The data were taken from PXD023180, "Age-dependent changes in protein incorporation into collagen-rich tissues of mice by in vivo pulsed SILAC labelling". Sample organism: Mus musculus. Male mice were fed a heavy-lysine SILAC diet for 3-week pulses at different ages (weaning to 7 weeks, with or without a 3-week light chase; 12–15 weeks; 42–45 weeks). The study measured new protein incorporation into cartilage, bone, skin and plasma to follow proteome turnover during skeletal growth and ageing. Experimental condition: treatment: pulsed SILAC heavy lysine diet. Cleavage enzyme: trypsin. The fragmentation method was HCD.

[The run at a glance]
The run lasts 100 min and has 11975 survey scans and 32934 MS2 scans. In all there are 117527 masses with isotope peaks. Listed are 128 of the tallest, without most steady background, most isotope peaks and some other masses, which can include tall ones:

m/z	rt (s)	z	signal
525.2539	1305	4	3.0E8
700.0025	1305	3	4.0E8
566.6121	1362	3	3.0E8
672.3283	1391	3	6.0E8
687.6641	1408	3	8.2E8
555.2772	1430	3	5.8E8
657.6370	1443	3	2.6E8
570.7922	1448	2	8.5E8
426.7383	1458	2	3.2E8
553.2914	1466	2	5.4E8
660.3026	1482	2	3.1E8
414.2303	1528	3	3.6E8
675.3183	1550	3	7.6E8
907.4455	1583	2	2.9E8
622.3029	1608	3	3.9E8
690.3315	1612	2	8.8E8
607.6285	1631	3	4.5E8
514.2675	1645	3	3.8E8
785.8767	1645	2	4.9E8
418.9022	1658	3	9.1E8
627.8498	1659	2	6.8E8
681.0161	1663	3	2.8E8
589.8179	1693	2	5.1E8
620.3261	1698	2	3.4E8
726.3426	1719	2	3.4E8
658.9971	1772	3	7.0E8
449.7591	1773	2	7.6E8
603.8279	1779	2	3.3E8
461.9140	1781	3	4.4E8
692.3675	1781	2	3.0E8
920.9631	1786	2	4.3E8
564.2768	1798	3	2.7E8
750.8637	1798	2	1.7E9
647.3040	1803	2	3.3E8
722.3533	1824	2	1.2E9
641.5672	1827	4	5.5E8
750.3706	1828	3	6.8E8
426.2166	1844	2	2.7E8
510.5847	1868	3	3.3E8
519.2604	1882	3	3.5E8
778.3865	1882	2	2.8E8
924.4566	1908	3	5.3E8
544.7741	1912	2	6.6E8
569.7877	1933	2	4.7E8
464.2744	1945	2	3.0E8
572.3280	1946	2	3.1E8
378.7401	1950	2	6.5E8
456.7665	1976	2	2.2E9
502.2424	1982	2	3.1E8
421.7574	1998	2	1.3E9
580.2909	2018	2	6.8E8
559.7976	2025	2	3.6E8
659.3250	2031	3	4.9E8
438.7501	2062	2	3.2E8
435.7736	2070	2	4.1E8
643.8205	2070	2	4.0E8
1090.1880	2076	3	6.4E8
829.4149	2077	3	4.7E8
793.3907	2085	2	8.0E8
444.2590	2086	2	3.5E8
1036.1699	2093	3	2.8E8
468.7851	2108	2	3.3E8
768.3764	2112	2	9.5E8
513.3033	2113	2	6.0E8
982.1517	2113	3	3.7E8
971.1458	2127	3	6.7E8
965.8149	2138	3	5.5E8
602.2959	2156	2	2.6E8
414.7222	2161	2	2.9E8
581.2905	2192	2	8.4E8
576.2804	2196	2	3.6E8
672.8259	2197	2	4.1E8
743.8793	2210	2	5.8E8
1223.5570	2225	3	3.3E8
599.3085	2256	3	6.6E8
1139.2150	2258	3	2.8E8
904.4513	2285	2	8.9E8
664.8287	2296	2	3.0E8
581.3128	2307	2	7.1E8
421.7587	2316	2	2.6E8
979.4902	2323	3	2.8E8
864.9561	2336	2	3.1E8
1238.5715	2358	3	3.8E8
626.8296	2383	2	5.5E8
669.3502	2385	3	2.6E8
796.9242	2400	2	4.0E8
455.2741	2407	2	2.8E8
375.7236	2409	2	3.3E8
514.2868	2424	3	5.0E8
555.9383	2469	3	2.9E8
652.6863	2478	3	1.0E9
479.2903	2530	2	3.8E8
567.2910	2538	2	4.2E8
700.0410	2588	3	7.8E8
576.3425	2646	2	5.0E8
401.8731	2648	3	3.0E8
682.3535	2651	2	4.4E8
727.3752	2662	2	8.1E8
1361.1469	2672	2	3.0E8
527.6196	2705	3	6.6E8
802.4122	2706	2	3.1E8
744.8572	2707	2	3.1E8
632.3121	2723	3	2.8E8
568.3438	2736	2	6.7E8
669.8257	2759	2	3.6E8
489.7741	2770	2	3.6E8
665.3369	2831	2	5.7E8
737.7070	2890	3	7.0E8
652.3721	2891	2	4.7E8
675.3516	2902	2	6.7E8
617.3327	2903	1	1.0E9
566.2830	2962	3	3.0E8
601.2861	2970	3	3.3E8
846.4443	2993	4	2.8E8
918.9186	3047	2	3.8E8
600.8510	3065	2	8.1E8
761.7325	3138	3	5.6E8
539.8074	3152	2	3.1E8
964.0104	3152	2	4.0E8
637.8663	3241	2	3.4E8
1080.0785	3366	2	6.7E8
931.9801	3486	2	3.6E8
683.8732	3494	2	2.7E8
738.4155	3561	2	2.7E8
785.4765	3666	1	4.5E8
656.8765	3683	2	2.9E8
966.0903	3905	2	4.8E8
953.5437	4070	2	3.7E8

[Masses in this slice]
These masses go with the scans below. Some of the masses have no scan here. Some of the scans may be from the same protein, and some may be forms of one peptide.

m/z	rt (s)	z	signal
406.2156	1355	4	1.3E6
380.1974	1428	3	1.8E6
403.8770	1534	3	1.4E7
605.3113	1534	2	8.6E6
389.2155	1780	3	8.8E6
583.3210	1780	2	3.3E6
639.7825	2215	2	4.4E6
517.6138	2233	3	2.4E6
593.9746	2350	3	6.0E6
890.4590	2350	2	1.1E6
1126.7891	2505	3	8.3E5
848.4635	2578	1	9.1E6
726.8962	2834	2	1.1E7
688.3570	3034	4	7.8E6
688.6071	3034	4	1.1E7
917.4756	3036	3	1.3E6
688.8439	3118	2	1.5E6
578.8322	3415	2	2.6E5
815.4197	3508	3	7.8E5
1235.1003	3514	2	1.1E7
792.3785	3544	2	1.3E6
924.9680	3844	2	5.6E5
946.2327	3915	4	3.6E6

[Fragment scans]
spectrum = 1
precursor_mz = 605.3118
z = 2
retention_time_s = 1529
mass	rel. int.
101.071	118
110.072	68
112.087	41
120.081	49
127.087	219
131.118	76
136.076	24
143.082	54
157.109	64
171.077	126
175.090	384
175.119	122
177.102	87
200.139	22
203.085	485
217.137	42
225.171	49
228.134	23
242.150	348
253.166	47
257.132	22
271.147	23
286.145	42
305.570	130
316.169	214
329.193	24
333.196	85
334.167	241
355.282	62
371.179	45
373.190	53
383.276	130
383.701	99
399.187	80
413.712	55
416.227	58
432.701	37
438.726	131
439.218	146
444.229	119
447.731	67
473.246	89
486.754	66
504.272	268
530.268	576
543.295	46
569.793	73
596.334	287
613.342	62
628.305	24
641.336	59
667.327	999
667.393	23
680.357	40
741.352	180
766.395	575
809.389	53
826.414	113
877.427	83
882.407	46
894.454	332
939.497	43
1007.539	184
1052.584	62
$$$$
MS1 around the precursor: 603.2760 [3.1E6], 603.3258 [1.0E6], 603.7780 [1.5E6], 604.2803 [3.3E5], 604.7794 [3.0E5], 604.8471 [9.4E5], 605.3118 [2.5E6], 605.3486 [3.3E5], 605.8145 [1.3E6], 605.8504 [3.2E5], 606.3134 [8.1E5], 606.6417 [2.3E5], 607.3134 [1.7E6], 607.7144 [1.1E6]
Peptide call: AMLQVHGGSGPR, 0.99
What each peak is:
Q immonium: 101.07
H immonium: 110.07
R-17 immonium: 112.09
y1-18: 157.11
a2: 175.09
y1: 175.12
internal-QV-28: 200.14
b2: 203.09
internal-QV: 228.13
internal-LQ: 242.15
b3: 316.17
y3: 329.19
y7(2+): 334.17
internal-MLQ: 373.19
y8(2+): 383.70
y4: 416.23
b9-17(2+): 432.70
y9-18(2+): 438.73
y9-17(2+): 439.22
b4: 444.23
y9(2+): 447.73
y5: 473.25
y10(2+): 504.27
y6: 530.27
b5: 543.30
y11(2+): 569.79
y7: 667.33
b6: 680.36
y8: 766.40
y9-17: 877.43
y9: 894.45
y10: 1007.54

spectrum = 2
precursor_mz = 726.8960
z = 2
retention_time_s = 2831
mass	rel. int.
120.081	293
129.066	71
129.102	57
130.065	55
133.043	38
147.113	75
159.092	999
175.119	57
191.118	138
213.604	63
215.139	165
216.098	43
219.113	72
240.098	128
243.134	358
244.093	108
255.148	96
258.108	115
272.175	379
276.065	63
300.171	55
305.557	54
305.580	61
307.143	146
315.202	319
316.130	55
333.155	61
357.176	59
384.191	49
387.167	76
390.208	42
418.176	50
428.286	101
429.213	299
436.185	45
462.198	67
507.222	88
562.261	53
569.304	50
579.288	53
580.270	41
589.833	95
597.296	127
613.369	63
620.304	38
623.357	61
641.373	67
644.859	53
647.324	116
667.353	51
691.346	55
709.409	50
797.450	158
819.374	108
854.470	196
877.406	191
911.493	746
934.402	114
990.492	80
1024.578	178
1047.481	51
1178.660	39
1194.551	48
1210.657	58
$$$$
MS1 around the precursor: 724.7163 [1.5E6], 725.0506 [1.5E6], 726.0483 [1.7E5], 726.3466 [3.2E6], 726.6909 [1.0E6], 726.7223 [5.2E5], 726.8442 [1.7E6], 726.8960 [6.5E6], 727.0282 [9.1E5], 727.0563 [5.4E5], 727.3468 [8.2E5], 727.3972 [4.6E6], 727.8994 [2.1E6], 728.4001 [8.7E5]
Peptide call: LEWIGGPSGQLPAK, 0.99
What each peak is:
y1-18: 129.10
y1: 147.11
W immonium: 159.09
a2: 215.14
b2: 243.13
internal-WI-28: 272.18
internal-WI: 300.17
y3: 315.20
internal-EW: 316.13
y4: 428.29
b3: 429.21
y6: 613.37
y8: 797.45
y9: 854.47
y10: 911.49
y11: 1024.58
y12: 1210.66

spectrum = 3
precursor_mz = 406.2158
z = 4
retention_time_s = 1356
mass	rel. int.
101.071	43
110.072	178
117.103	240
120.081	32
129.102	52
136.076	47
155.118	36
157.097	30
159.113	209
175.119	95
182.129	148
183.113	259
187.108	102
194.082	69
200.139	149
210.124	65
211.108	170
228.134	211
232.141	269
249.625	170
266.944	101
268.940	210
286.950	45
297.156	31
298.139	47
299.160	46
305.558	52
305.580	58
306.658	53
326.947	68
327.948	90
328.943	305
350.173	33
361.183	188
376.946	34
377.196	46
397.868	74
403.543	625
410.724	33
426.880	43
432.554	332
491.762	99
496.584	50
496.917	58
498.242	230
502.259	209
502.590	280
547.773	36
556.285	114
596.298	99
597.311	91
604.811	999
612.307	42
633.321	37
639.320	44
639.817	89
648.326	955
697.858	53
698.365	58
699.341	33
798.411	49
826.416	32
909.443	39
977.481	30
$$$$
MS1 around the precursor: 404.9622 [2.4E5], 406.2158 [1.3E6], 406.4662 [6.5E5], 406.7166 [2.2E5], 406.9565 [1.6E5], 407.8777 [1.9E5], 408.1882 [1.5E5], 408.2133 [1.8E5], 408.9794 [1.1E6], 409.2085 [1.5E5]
Peptide call: VQVSPERTQVHEGR, 0.99
What each peak is:
Q immonium: 101.07
H immonium: 110.07
internal-VS-28: 159.11
y1: 175.12
internal-VS: 187.11
a2: 200.14
b2-18: 210.12
b2-17: 211.11
b2: 228.13
y2: 232.14
y4(2+): 249.63
y5(2+): 299.16
y3: 361.18
y10(3+): 403.54
y11(3+): 432.55
y8(2+): 491.76
y4: 498.24
y9-17(2+): 547.77
y9(2+): 556.29
y10-17(2+): 596.30
y5: 597.31
y10(2+): 604.81
internal-PERTQ: 612.31
y11-18(2+): 639.32
y11-17(2+): 639.82
y11(2+): 648.33
y12(2+): 697.86
y12(2+)+i: 698.37
y7: 826.42

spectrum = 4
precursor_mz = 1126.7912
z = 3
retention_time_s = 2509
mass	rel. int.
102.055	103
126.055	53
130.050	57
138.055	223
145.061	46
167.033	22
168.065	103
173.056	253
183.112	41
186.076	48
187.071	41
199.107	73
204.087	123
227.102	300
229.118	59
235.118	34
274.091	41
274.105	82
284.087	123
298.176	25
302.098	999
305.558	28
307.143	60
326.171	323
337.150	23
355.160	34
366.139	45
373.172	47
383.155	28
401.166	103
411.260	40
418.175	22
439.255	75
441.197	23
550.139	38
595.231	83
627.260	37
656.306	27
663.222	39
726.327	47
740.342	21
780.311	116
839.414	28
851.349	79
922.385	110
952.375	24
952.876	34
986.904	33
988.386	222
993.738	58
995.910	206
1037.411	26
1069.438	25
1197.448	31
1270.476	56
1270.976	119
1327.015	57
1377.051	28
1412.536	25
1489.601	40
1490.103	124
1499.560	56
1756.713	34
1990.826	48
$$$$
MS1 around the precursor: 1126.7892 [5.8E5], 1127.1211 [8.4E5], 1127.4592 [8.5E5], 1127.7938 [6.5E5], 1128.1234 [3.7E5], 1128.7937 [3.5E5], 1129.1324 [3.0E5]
Peptide call: DGQ(+0.98)VPEVLGC(+57.02)GC(+57.02)DPHGSISSQC(+57.02)DAAGQC(+57.02)QC(+57.02)K, 0.98
What each peak is:
E immonium: 102.06
a2: 145.06
b2: 173.06
internal-GQ(+0.98): 187.07
internal-PE-28: 199.11
internal-PE: 227.10
internal-Q(+0.98)V: 229.12
internal-PH: 235.12
a3: 274.11
b3-18: 284.09
b3: 302.10
y2: 307.14
internal-Q(+0.98)VP: 326.17
a4: 373.17
b4-18: 383.16
b4: 401.17
y3-17: 418.18
internal-PEVL: 439.26
y4: 595.23
b6: 627.26
internal-PEVLGC(+57.02): 656.31
b7: 726.33
y6: 780.31
b8: 839.41
y7: 851.35
y8: 922.39
y18-18(2+): 986.90
y18(2+): 995.91
y9: 1037.41
y29(3+): 1069.44
y10: 1197.45
y23(2+): 1270.48
y23(2+)+i: 1270.98
y24(2+): 1327.02
y12: 1412.54
y27(2+): 1489.60
y27(2+)+i: 1490.10
y13: 1499.56
y16: 1756.71
y18: 1990.83

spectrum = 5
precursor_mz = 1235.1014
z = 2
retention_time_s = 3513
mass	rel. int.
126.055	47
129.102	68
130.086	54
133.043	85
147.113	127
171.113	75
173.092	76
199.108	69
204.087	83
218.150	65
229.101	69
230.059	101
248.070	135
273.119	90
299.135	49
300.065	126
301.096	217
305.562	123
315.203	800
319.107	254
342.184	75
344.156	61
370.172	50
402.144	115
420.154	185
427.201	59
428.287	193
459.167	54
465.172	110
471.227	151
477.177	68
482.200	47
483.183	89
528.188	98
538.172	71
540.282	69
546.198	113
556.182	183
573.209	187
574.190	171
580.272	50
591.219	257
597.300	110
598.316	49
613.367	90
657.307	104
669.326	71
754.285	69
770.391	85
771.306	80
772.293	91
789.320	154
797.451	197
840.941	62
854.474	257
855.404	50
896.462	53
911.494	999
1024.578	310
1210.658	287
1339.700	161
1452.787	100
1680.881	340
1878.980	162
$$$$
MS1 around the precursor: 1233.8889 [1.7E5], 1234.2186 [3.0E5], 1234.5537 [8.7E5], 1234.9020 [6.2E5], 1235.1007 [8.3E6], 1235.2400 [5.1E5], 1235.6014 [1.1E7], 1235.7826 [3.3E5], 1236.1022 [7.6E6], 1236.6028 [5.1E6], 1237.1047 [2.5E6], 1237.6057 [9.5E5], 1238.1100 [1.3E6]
Compared with scan 2, this peptide measures about 1016.41 Da heavier. Shared peaks include scan 2's y3, y4, y6, y8, y9, y10, y11 and y12.
Peptide call: C(+57.02)SATGNPTPMLEWIGGPSGQLPAK, 0.99
What each peak is:
y1-18: 129.10
y1-17: 130.09
a1: 133.04
y1: 147.11
internal-IG: 171.11
internal-AT: 173.09
internal-PT: 199.11
y2: 218.15
internal-PM: 229.10
b2-18: 230.06
b2: 248.07
internal-TGN: 273.12
internal-GGPS: 299.14
b3-18: 301.10
y3: 315.20
b3: 319.11
internal-PML: 342.18
internal-ATGN: 344.16
internal-TGNP: 370.17
b4-18: 402.14
b4: 420.15
internal-PTPM: 427.20
y4: 428.29
b5-18: 459.17
internal-PMLE: 471.23
b5: 477.18
internal-PTPML: 540.28
b6-18: 573.21
b6-17: 574.19
b6: 591.22
y6: 613.37
internal-PMLEW: 657.31
internal-PTPMLE: 669.33
internal-PMLEWI: 770.39
b8-18: 771.31
b8-17: 772.29
b8: 789.32
y8: 797.45
y16(2+): 840.94
y9: 854.47
y10: 911.49
y11: 1024.58
y12: 1210.66
y13: 1339.70
y14: 1452.79
y16: 1680.88
y18: 1878.98

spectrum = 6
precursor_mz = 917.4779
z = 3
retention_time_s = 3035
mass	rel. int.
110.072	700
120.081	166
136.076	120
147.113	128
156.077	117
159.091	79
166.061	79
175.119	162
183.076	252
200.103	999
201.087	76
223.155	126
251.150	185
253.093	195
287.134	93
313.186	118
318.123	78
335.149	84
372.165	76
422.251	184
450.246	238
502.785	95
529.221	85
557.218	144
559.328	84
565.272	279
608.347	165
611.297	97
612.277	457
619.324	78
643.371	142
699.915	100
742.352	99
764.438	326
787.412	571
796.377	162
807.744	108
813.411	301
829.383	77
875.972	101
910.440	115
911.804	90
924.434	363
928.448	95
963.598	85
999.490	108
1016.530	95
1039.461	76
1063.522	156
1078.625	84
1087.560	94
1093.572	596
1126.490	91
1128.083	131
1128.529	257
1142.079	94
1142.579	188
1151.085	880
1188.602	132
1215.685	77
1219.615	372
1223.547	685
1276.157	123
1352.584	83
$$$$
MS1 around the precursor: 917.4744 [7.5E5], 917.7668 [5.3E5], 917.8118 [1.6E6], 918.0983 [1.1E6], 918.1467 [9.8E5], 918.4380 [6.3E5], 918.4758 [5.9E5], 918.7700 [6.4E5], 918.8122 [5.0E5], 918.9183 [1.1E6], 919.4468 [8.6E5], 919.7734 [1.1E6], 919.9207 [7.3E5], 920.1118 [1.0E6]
Peptide call: AQIHN(+0.98)GILRLPAIEPSDQGQYLC(+57.02)R, 0.99
What each peak is:
H immonium: 110.07
Y immonium: 136.08
y1: 175.12
b2-17: 183.08
b2: 200.10
internal-IH-28: 223.16
internal-IH: 251.15
internal-HN(+0.98): 253.09
b3: 313.19
y2-17: 318.12
y2: 335.15
a4: 422.25
b4: 450.25
b9(2+): 502.79
b10(2+): 559.33
b5: 565.27
y4: 611.30
y10(2+): 612.28
b12(2+): 643.37
b13(2+): 699.92
b14(2+): 764.44
y6: 796.38
y21(3+): 813.41
p-17(3+): 911.80
y7: 924.43
y8: 1039.46
y19(2+): 1093.57
y9: 1126.49
y20-18(2+): 1142.08
y20-17(2+): 1142.58
y20(2+): 1151.09
y21(2+): 1219.62
y10: 1223.55
y22(2+): 1276.16
y11: 1352.58

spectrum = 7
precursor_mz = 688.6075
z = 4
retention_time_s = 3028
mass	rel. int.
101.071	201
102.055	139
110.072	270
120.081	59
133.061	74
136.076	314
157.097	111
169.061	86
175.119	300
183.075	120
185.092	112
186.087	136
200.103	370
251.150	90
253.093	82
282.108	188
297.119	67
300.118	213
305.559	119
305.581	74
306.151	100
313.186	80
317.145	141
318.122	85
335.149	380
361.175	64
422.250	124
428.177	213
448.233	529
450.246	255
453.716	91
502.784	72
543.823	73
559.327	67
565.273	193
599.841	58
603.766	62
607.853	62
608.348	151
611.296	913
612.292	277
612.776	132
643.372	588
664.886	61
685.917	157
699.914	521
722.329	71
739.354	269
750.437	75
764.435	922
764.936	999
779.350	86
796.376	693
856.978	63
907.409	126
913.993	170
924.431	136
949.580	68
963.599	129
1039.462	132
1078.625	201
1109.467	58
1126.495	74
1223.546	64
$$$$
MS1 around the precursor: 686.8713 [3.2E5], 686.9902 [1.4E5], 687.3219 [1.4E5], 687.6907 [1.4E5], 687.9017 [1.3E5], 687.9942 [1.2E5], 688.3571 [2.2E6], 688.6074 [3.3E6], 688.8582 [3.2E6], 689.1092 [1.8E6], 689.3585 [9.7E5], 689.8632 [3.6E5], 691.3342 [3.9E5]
Peptide call: AQIHN(+0.98)GILRLPAIEPSDQGQYLC(+57.02)R with an M+1 precursor, 0.90
What each peak is:
Q immonium: 101.07
E immonium: 102.06
H immonium: 110.07
Y immonium: 136.08
internal-PS-28: 157.10
y1: 175.12
b2-17: 183.08
internal-PS: 185.09
internal-QG: 186.09
b2: 200.10
internal-IH: 251.15
internal-HN(+0.98): 253.09
internal-PSD-18: 282.11
internal-PSD: 300.12
y4(2+): 306.15
b3: 313.19
y2-17: 318.12
y2: 335.15
a4: 422.25
internal-PSDQ: 428.18
y3: 448.23
b4: 450.25
b9(2+): 502.78
b10(2+): 559.33
b5: 565.27
y10-17(2+): 603.77
b11(2+): 607.85
y4: 611.30
b12(2+): 643.37
b13(2+): 699.91
y5-17: 722.33
y5: 739.35
b14(2+): 764.44
b14(2+)+i: 764.94
y6-17: 779.35
y6: 796.38
y7-17: 907.41
b17(2+): 913.99
y7: 924.43
y8: 1039.46
y9-17: 1109.47
y9: 1126.50
y10: 1223.55

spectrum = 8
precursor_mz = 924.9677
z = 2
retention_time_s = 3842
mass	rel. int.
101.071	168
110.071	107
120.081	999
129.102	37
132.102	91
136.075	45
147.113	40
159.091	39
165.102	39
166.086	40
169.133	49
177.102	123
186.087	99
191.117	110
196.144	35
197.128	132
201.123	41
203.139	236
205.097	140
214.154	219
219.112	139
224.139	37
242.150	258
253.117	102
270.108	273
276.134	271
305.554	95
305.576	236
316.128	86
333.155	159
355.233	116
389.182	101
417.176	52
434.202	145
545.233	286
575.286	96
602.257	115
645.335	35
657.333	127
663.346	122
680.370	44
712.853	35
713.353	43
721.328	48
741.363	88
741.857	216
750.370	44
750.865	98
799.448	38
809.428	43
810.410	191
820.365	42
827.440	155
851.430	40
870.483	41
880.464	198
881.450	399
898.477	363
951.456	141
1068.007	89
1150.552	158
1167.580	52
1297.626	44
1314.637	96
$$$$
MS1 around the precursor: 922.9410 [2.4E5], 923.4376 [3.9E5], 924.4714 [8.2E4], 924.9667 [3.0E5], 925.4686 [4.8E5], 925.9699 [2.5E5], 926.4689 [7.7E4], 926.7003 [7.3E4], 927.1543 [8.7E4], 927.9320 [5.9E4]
Peptide call: QLISTHFAPGDFQGFAL, 0.99
What each peak is:
a1: 101.07
H immonium: 110.07
F immonium: 120.08
y1: 132.10
internal-GF-28: 177.10
internal-QG: 186.09
internal-FA-28: 191.12
internal-IS: 201.12
y2: 203.14
internal-GF: 205.10
a2: 214.15
internal-FA: 219.11
b2-18: 224.14
b2: 242.15
internal-PGD: 270.11
internal-FQ: 276.13
internal-FQG: 333.16
b3: 355.23
internal-PGDF: 417.18
internal-PGDFQ: 545.23
b11-18(2+): 575.29
internal-PGDFQG: 602.26
b6-17: 663.35
b6: 680.37
b13-18(2+): 712.85
b13-18(2+)+i: 713.35
b14-18(2+): 741.36
b14-17(2+): 741.86
b14(2+): 750.37
a7: 799.45
b7-18: 809.43
b7-17: 810.41
b7: 827.44
a8: 870.48
b8-18: 880.46
b8-17: 881.45
b8: 898.48
y9: 951.46
b11-17: 1150.55
b11: 1167.58
b12-17: 1297.63
b12: 1314.64

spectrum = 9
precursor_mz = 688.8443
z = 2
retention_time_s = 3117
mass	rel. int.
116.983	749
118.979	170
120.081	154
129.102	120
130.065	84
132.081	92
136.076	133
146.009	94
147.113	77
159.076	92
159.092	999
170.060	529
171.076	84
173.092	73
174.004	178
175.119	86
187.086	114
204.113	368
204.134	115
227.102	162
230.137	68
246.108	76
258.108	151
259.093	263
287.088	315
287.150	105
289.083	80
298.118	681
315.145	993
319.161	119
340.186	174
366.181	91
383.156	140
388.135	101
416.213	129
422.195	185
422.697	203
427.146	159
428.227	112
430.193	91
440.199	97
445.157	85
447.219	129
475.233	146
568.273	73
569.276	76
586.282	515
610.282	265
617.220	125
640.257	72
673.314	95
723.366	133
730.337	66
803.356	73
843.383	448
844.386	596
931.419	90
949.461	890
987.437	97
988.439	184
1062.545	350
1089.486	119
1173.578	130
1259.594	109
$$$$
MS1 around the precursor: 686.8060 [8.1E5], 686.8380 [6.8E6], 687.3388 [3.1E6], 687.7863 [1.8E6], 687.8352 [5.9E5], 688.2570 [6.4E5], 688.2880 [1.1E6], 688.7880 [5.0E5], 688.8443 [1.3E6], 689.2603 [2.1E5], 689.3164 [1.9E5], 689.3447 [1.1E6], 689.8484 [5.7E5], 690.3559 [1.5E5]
Peptide call: WQLPEIYQGDK, 0.99
What each peak is:
y1-18: 129.10
Y immonium: 136.08
y1: 147.11
W immonium: 159.09
a2: 287.15
b2-17: 298.12
b2: 315.15
y3: 319.16
internal-LPE: 340.19
b3: 428.23
y4-17: 430.19
y4: 447.22
y8(2+): 475.23
y5: 610.28
y6: 723.37
y8: 949.46
y9: 1062.55
y10-17: 1173.58

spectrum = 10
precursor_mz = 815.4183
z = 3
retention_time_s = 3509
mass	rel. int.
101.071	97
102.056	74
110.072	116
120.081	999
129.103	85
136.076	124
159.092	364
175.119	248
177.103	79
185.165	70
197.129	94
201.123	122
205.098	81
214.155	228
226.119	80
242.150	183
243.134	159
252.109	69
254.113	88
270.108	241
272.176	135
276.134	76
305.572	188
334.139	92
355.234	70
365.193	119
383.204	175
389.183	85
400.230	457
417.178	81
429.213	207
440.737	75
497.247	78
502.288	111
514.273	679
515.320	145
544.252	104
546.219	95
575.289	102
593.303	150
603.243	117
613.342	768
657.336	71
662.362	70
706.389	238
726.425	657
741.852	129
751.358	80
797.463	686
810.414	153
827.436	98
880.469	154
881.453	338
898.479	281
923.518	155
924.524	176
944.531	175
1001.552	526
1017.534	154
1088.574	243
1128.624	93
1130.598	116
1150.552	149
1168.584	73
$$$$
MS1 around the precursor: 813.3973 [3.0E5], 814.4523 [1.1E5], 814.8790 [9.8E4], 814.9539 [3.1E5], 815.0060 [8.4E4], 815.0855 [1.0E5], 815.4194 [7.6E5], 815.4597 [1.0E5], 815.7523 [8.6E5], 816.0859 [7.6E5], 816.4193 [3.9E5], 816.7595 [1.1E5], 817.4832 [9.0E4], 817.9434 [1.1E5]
Compared with scan 8, the neutral mass is about 595.31 Da heavier. Shared peaks include scan 8's b2, b3, b7 and b8.
Peptide call: QLISTHFAPGDFQ(+0.98)GFALVNPQR, 0.95
What each peak is:
a1: 101.07
H immonium: 110.07
F immonium: 120.08
y1: 175.12
internal-GF-28: 177.10
internal-IS: 201.12
internal-GF: 205.10
a2: 214.16
internal-PQ: 226.12
b2: 242.15
internal-PGD: 270.11
internal-GFA: 276.13
internal-FQ(+0.98)G: 334.14
b3: 355.23
y3-17: 383.20
y3: 400.23
internal-PGDF: 417.18
b8-18(2+): 440.74
y4-17: 497.25
y4: 514.27
internal-PGDFQ(+0.98): 546.22
b11-18(2+): 575.29
internal-PGDFQ(+0.98)G: 603.24
y5: 613.34
b6-18: 662.36
y6: 726.43
b14-18(2+): 741.85
y7: 797.46
b7-17: 810.41
b7: 827.44
b8-18: 880.47
b8-17: 881.45
b8: 898.48
y8: 944.53
y9: 1001.55
y10: 1130.60
b11-17: 1150.55

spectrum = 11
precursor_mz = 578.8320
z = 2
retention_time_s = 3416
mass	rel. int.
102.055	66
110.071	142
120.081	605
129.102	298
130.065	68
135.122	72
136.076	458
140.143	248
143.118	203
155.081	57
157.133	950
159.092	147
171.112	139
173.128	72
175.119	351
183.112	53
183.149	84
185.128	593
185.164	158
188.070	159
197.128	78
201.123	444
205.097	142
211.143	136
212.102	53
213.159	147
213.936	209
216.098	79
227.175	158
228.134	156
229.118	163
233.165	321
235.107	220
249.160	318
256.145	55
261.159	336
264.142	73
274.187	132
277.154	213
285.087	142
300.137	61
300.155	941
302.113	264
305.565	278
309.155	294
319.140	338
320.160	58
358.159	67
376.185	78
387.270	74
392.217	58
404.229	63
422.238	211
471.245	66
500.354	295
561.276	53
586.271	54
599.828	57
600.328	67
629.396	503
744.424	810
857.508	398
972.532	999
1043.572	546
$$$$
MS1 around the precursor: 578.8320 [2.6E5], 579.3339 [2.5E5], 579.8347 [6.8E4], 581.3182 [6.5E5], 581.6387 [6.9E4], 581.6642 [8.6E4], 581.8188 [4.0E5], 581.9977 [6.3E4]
Peptide call: LADLDELLVR, 0.99
What each peak is:
E immonium: 102.06
a2: 157.13
y1: 175.12
b2: 185.13
internal-LV-28: 185.16
internal-DL-28: 201.12
internal-LV: 213.16
internal-LL: 227.18
internal-DL: 229.12
y2: 274.19
b3: 300.16
internal-LDE: 358.16
y3: 387.27
internal-LDEL: 471.25
y4: 500.35
y5: 629.40
y6: 744.42
y7: 857.51
y8: 972.53
y9: 1043.57

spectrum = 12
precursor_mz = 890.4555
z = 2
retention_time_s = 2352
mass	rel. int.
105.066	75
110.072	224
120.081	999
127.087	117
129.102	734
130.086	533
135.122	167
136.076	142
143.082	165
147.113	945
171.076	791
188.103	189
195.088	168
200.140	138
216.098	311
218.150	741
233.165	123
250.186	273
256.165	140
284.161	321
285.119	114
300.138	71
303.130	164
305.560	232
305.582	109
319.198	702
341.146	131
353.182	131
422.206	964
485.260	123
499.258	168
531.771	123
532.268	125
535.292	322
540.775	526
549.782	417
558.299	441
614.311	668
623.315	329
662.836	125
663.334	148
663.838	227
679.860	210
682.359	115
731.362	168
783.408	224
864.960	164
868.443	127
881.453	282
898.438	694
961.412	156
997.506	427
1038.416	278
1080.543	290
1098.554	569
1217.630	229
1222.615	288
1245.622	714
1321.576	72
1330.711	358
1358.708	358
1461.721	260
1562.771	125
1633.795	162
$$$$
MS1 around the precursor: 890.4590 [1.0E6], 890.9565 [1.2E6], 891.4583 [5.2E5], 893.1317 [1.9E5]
Peptide call: SQSVRPGADVTFICTAK, 0.99
What each peak is:
F immonium: 120.08
y1-18: 129.10
y1-17: 130.09
y1: 147.11
a2: 188.10
y2-18: 200.14
b2: 216.10
y2: 218.15
b3-18: 285.12
b3: 303.13
y3: 319.20
internal-PGAD: 341.15
y4: 422.21
b10(2+): 499.26
y5: 535.29
b11-18(2+): 540.78
b11(2+): 549.78
b5: 558.30
b12-18(2+): 614.31
b12(2+): 623.32
b13(2+): 679.86
y6: 682.36
b14(2+): 731.36
b8: 783.41
p-18(2+): 881.45
b9: 898.44
b10: 997.51
b11-18: 1080.54
b11: 1098.55
a12: 1217.63
y12: 1222.62
b12: 1245.62
a13: 1330.71
b13: 1358.71
b14: 1461.72
b15: 1562.77
b16: 1633.80

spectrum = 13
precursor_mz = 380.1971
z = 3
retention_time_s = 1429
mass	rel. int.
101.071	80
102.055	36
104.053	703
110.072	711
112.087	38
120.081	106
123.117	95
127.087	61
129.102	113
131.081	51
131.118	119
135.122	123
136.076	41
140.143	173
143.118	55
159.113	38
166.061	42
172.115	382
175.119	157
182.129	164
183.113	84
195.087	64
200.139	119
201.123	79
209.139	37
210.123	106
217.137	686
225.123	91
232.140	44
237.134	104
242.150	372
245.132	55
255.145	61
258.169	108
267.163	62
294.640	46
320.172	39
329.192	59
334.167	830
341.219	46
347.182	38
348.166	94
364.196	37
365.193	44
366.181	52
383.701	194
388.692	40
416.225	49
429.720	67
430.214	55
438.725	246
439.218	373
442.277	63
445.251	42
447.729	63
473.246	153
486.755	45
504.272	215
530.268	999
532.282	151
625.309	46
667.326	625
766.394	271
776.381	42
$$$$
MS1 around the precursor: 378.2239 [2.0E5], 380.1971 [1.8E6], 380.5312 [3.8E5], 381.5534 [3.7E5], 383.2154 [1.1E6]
Against scan 1, this peptide measures about 71.04 Da lighter. Recurring here: that scan's y5, y6, y7, y7(2+), y8, y8(2+), y9(2+) and y10(2+). Moved by the same mass: scan 1's b3 to 245.13 (b2 here).
Peptide call: MLQVHGGSGPR, 0.99
What each peak is:
Q immonium: 101.07
M immonium: 104.05
H immonium: 110.07
R-17 immonium: 112.09
y1: 175.12
internal-HG: 195.09
internal-VH-28: 209.14
a2: 217.14
internal-VH: 237.13
internal-LQ: 242.15
b2: 245.13
y2-17: 255.15
y3: 329.19
y7(2+): 334.17
internal-LQV: 341.22
internal-QVH: 365.19
y8(2+): 383.70
y4: 416.23
y9-18(2+): 438.73
y9-17(2+): 439.22
y9(2+): 447.73
y5: 473.25
y10(2+): 504.27
y6: 530.27
y7: 667.33
y8: 766.39

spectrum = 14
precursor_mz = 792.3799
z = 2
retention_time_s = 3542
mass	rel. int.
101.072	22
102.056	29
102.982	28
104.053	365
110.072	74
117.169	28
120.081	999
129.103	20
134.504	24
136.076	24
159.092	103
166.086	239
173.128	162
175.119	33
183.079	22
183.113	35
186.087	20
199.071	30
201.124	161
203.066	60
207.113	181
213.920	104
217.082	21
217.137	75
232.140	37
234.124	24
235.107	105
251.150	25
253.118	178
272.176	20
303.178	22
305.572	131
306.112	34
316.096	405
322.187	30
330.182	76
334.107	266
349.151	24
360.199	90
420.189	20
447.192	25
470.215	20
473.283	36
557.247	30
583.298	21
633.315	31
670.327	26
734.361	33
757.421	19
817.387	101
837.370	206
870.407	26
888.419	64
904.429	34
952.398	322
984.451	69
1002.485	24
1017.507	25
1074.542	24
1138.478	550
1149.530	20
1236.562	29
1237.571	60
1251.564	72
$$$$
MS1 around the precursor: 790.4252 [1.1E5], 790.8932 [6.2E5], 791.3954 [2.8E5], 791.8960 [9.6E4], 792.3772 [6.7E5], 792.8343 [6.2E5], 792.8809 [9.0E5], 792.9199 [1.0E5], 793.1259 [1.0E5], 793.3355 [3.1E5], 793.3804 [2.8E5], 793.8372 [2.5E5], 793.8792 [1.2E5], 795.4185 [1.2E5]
Peptide call: LSFSNFAHLGQESF, 0.99
What each peak is:
Q immonium: 101.07
E immonium: 102.06
H immonium: 110.07
F immonium: 120.08
y1: 166.09
a2: 173.13
b2-18: 183.11
b2: 201.12
y2-18: 235.11
y2: 253.12
internal-AHL: 322.19
b3-18: 330.18
internal-FSN: 349.15
internal-SNFA: 420.19
internal-NFAH: 470.22
y7: 817.39
y8-18: 870.41
y8: 888.42
b8: 904.43
b9: 1017.51
b10: 1074.54
y10: 1149.53
y11: 1236.56

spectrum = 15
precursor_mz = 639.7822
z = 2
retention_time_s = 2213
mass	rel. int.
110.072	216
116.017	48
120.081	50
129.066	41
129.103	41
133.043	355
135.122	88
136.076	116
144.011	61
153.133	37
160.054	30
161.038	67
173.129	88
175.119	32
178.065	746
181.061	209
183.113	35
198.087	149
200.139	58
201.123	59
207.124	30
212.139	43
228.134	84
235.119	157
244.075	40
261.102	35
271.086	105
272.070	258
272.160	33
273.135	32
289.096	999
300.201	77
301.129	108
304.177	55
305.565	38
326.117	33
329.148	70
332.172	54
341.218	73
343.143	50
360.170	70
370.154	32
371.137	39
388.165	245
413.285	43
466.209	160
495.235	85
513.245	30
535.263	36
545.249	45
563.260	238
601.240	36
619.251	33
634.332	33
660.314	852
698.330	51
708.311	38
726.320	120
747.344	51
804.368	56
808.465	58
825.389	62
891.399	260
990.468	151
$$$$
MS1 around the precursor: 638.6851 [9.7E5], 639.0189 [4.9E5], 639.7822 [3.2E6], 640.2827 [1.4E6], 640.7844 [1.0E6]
Peptide call: C(+57.02)QVSGSPPHYF, 0.99
What each peak is:
H immonium: 110.07
F immonium: 120.08
a1: 133.04
Y immonium: 136.08
internal-QV-28: 200.14
internal-PH-28: 207.12
internal-QV: 228.13
internal-PH: 235.12
a2: 261.10
b2-18: 271.09
b2-17: 272.07
internal-HY-28: 273.14
b2: 289.10
internal-HY: 301.13
y2: 329.15
internal-PPH: 332.17
a3: 360.17
b3-18: 370.15
b3-17: 371.14
b3: 388.17
y3: 466.21
internal-PPHY: 495.24
y4-18: 545.25
y4: 563.26
b6-18: 601.24
b6: 619.25
y5: 660.31
y6: 747.34
y7: 804.37
y8: 891.40
y9: 990.47

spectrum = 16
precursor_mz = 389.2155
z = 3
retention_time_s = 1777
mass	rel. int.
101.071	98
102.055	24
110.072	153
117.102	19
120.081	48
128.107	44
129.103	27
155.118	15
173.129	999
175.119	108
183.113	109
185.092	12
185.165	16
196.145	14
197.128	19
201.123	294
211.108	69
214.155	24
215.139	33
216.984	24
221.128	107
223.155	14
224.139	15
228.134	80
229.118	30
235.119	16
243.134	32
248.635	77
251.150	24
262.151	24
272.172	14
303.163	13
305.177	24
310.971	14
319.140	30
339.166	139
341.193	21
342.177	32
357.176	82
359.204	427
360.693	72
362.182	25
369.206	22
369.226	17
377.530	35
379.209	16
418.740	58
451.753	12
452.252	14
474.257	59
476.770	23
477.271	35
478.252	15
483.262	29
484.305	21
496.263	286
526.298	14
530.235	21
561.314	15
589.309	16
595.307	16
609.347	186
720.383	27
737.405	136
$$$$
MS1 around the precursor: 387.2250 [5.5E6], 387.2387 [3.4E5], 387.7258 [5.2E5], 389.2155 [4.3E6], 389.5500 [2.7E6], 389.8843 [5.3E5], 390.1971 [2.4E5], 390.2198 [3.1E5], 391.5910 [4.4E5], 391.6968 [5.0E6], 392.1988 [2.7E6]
Peptide call: SLEVQIHPSR, 0.99
What each peak is:
Q immonium: 101.07
E immonium: 102.06
H immonium: 110.07
a2: 173.13
y1: 175.12
b2-18: 183.11
internal-PS: 185.09
b2: 201.12
internal-EV-18: 211.11
internal-LE-28: 215.14
internal-IH-28: 223.16
internal-VQ: 228.13
internal-EV: 229.12
internal-HP: 235.12
internal-LE: 243.13
y4(2+): 248.64
internal-IH: 251.15
y2: 262.15
y5(2+): 305.18
internal-EVQ-18: 339.17
y3-18: 341.19
y3-17: 342.18
internal-EVQ: 357.18
y3: 359.20
y6-17(2+): 360.69
y6(2+): 369.21
internal-QIH: 379.21
y7(2+): 418.74
y8-18(2+): 474.26
y4-18: 478.25
y8(2+): 483.26
y4: 496.26
y5: 609.35
y6-17: 720.38
y6: 737.41

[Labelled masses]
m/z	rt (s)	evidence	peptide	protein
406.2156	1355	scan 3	VQVSPERTQVHEGR	Hspg2
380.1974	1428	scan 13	MLQVHGGSGPR	Hspg2
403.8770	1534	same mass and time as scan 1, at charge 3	AMLQVHGGSGPR	Hspg2
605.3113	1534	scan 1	AMLQVHGGSGPR	Hspg2
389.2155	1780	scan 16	SLEVQIHPSR	Hspg2
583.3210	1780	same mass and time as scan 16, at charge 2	SLEVQIHPSR	Hspg2
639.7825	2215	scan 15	C(+57.02)QVSGSPPHYF	Hspg2
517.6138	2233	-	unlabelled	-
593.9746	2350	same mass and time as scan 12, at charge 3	SQSVRPGADVTFICTAK	Hspg2
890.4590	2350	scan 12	SQSVRPGADVTFICTAK	Hspg2
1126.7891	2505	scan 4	DGQ(+0.98)VPEVLGC(+57.02)GC(+57.02)DPHGSISSQC(+57.02)DAAGQC(+57.02)QC(+57.02)K	Hspg2
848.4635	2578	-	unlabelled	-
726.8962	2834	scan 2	LEWIGGPSGQLPAK	Hspg2
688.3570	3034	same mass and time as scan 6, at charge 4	AQIHN(+0.98)GILRLPAIEPSDQGQYLC(+57.02)R	Hspg2
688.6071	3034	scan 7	AQIHN(+0.98)GILRLPAIEPSDQGQYLC(+57.02)R with an M+1 precursor	Hspg2
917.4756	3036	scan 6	AQIHN(+0.98)GILRLPAIEPSDQGQYLC(+57.02)R	Hspg2
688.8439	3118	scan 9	WQLPEIYQGDK	Hspg2
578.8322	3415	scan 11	LADLDELLVR	Hspg2
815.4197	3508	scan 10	QLISTHFAPGDFQ(+0.98)GFALVNPQR	Hspg2
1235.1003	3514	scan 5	C(+57.02)SATGNPTPMLEWIGGPSGQLPAK	Hspg2
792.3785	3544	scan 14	LSFSNFAHLGQESF	Hspg2
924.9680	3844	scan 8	QLISTHFAPGDFQGFAL	Hspg2
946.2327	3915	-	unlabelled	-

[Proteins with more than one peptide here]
- Scans 1, 2, 3, 4, 5, 6, 7, 8, 9, 10, 11, 12, 13, 14, 15 and 16: 15 peptides of Basement membrane-specific heparan sulfate proteoglycan core protein (Hspg2, Q05793). These scans cover residues 1266-1296, 1342-1363, 1382-1395, 1397-1407, 1485-1494, 1675-1684, 1697-1707, 1779-1795, 1886-1933 and 1945-1970 of its 3707 residues.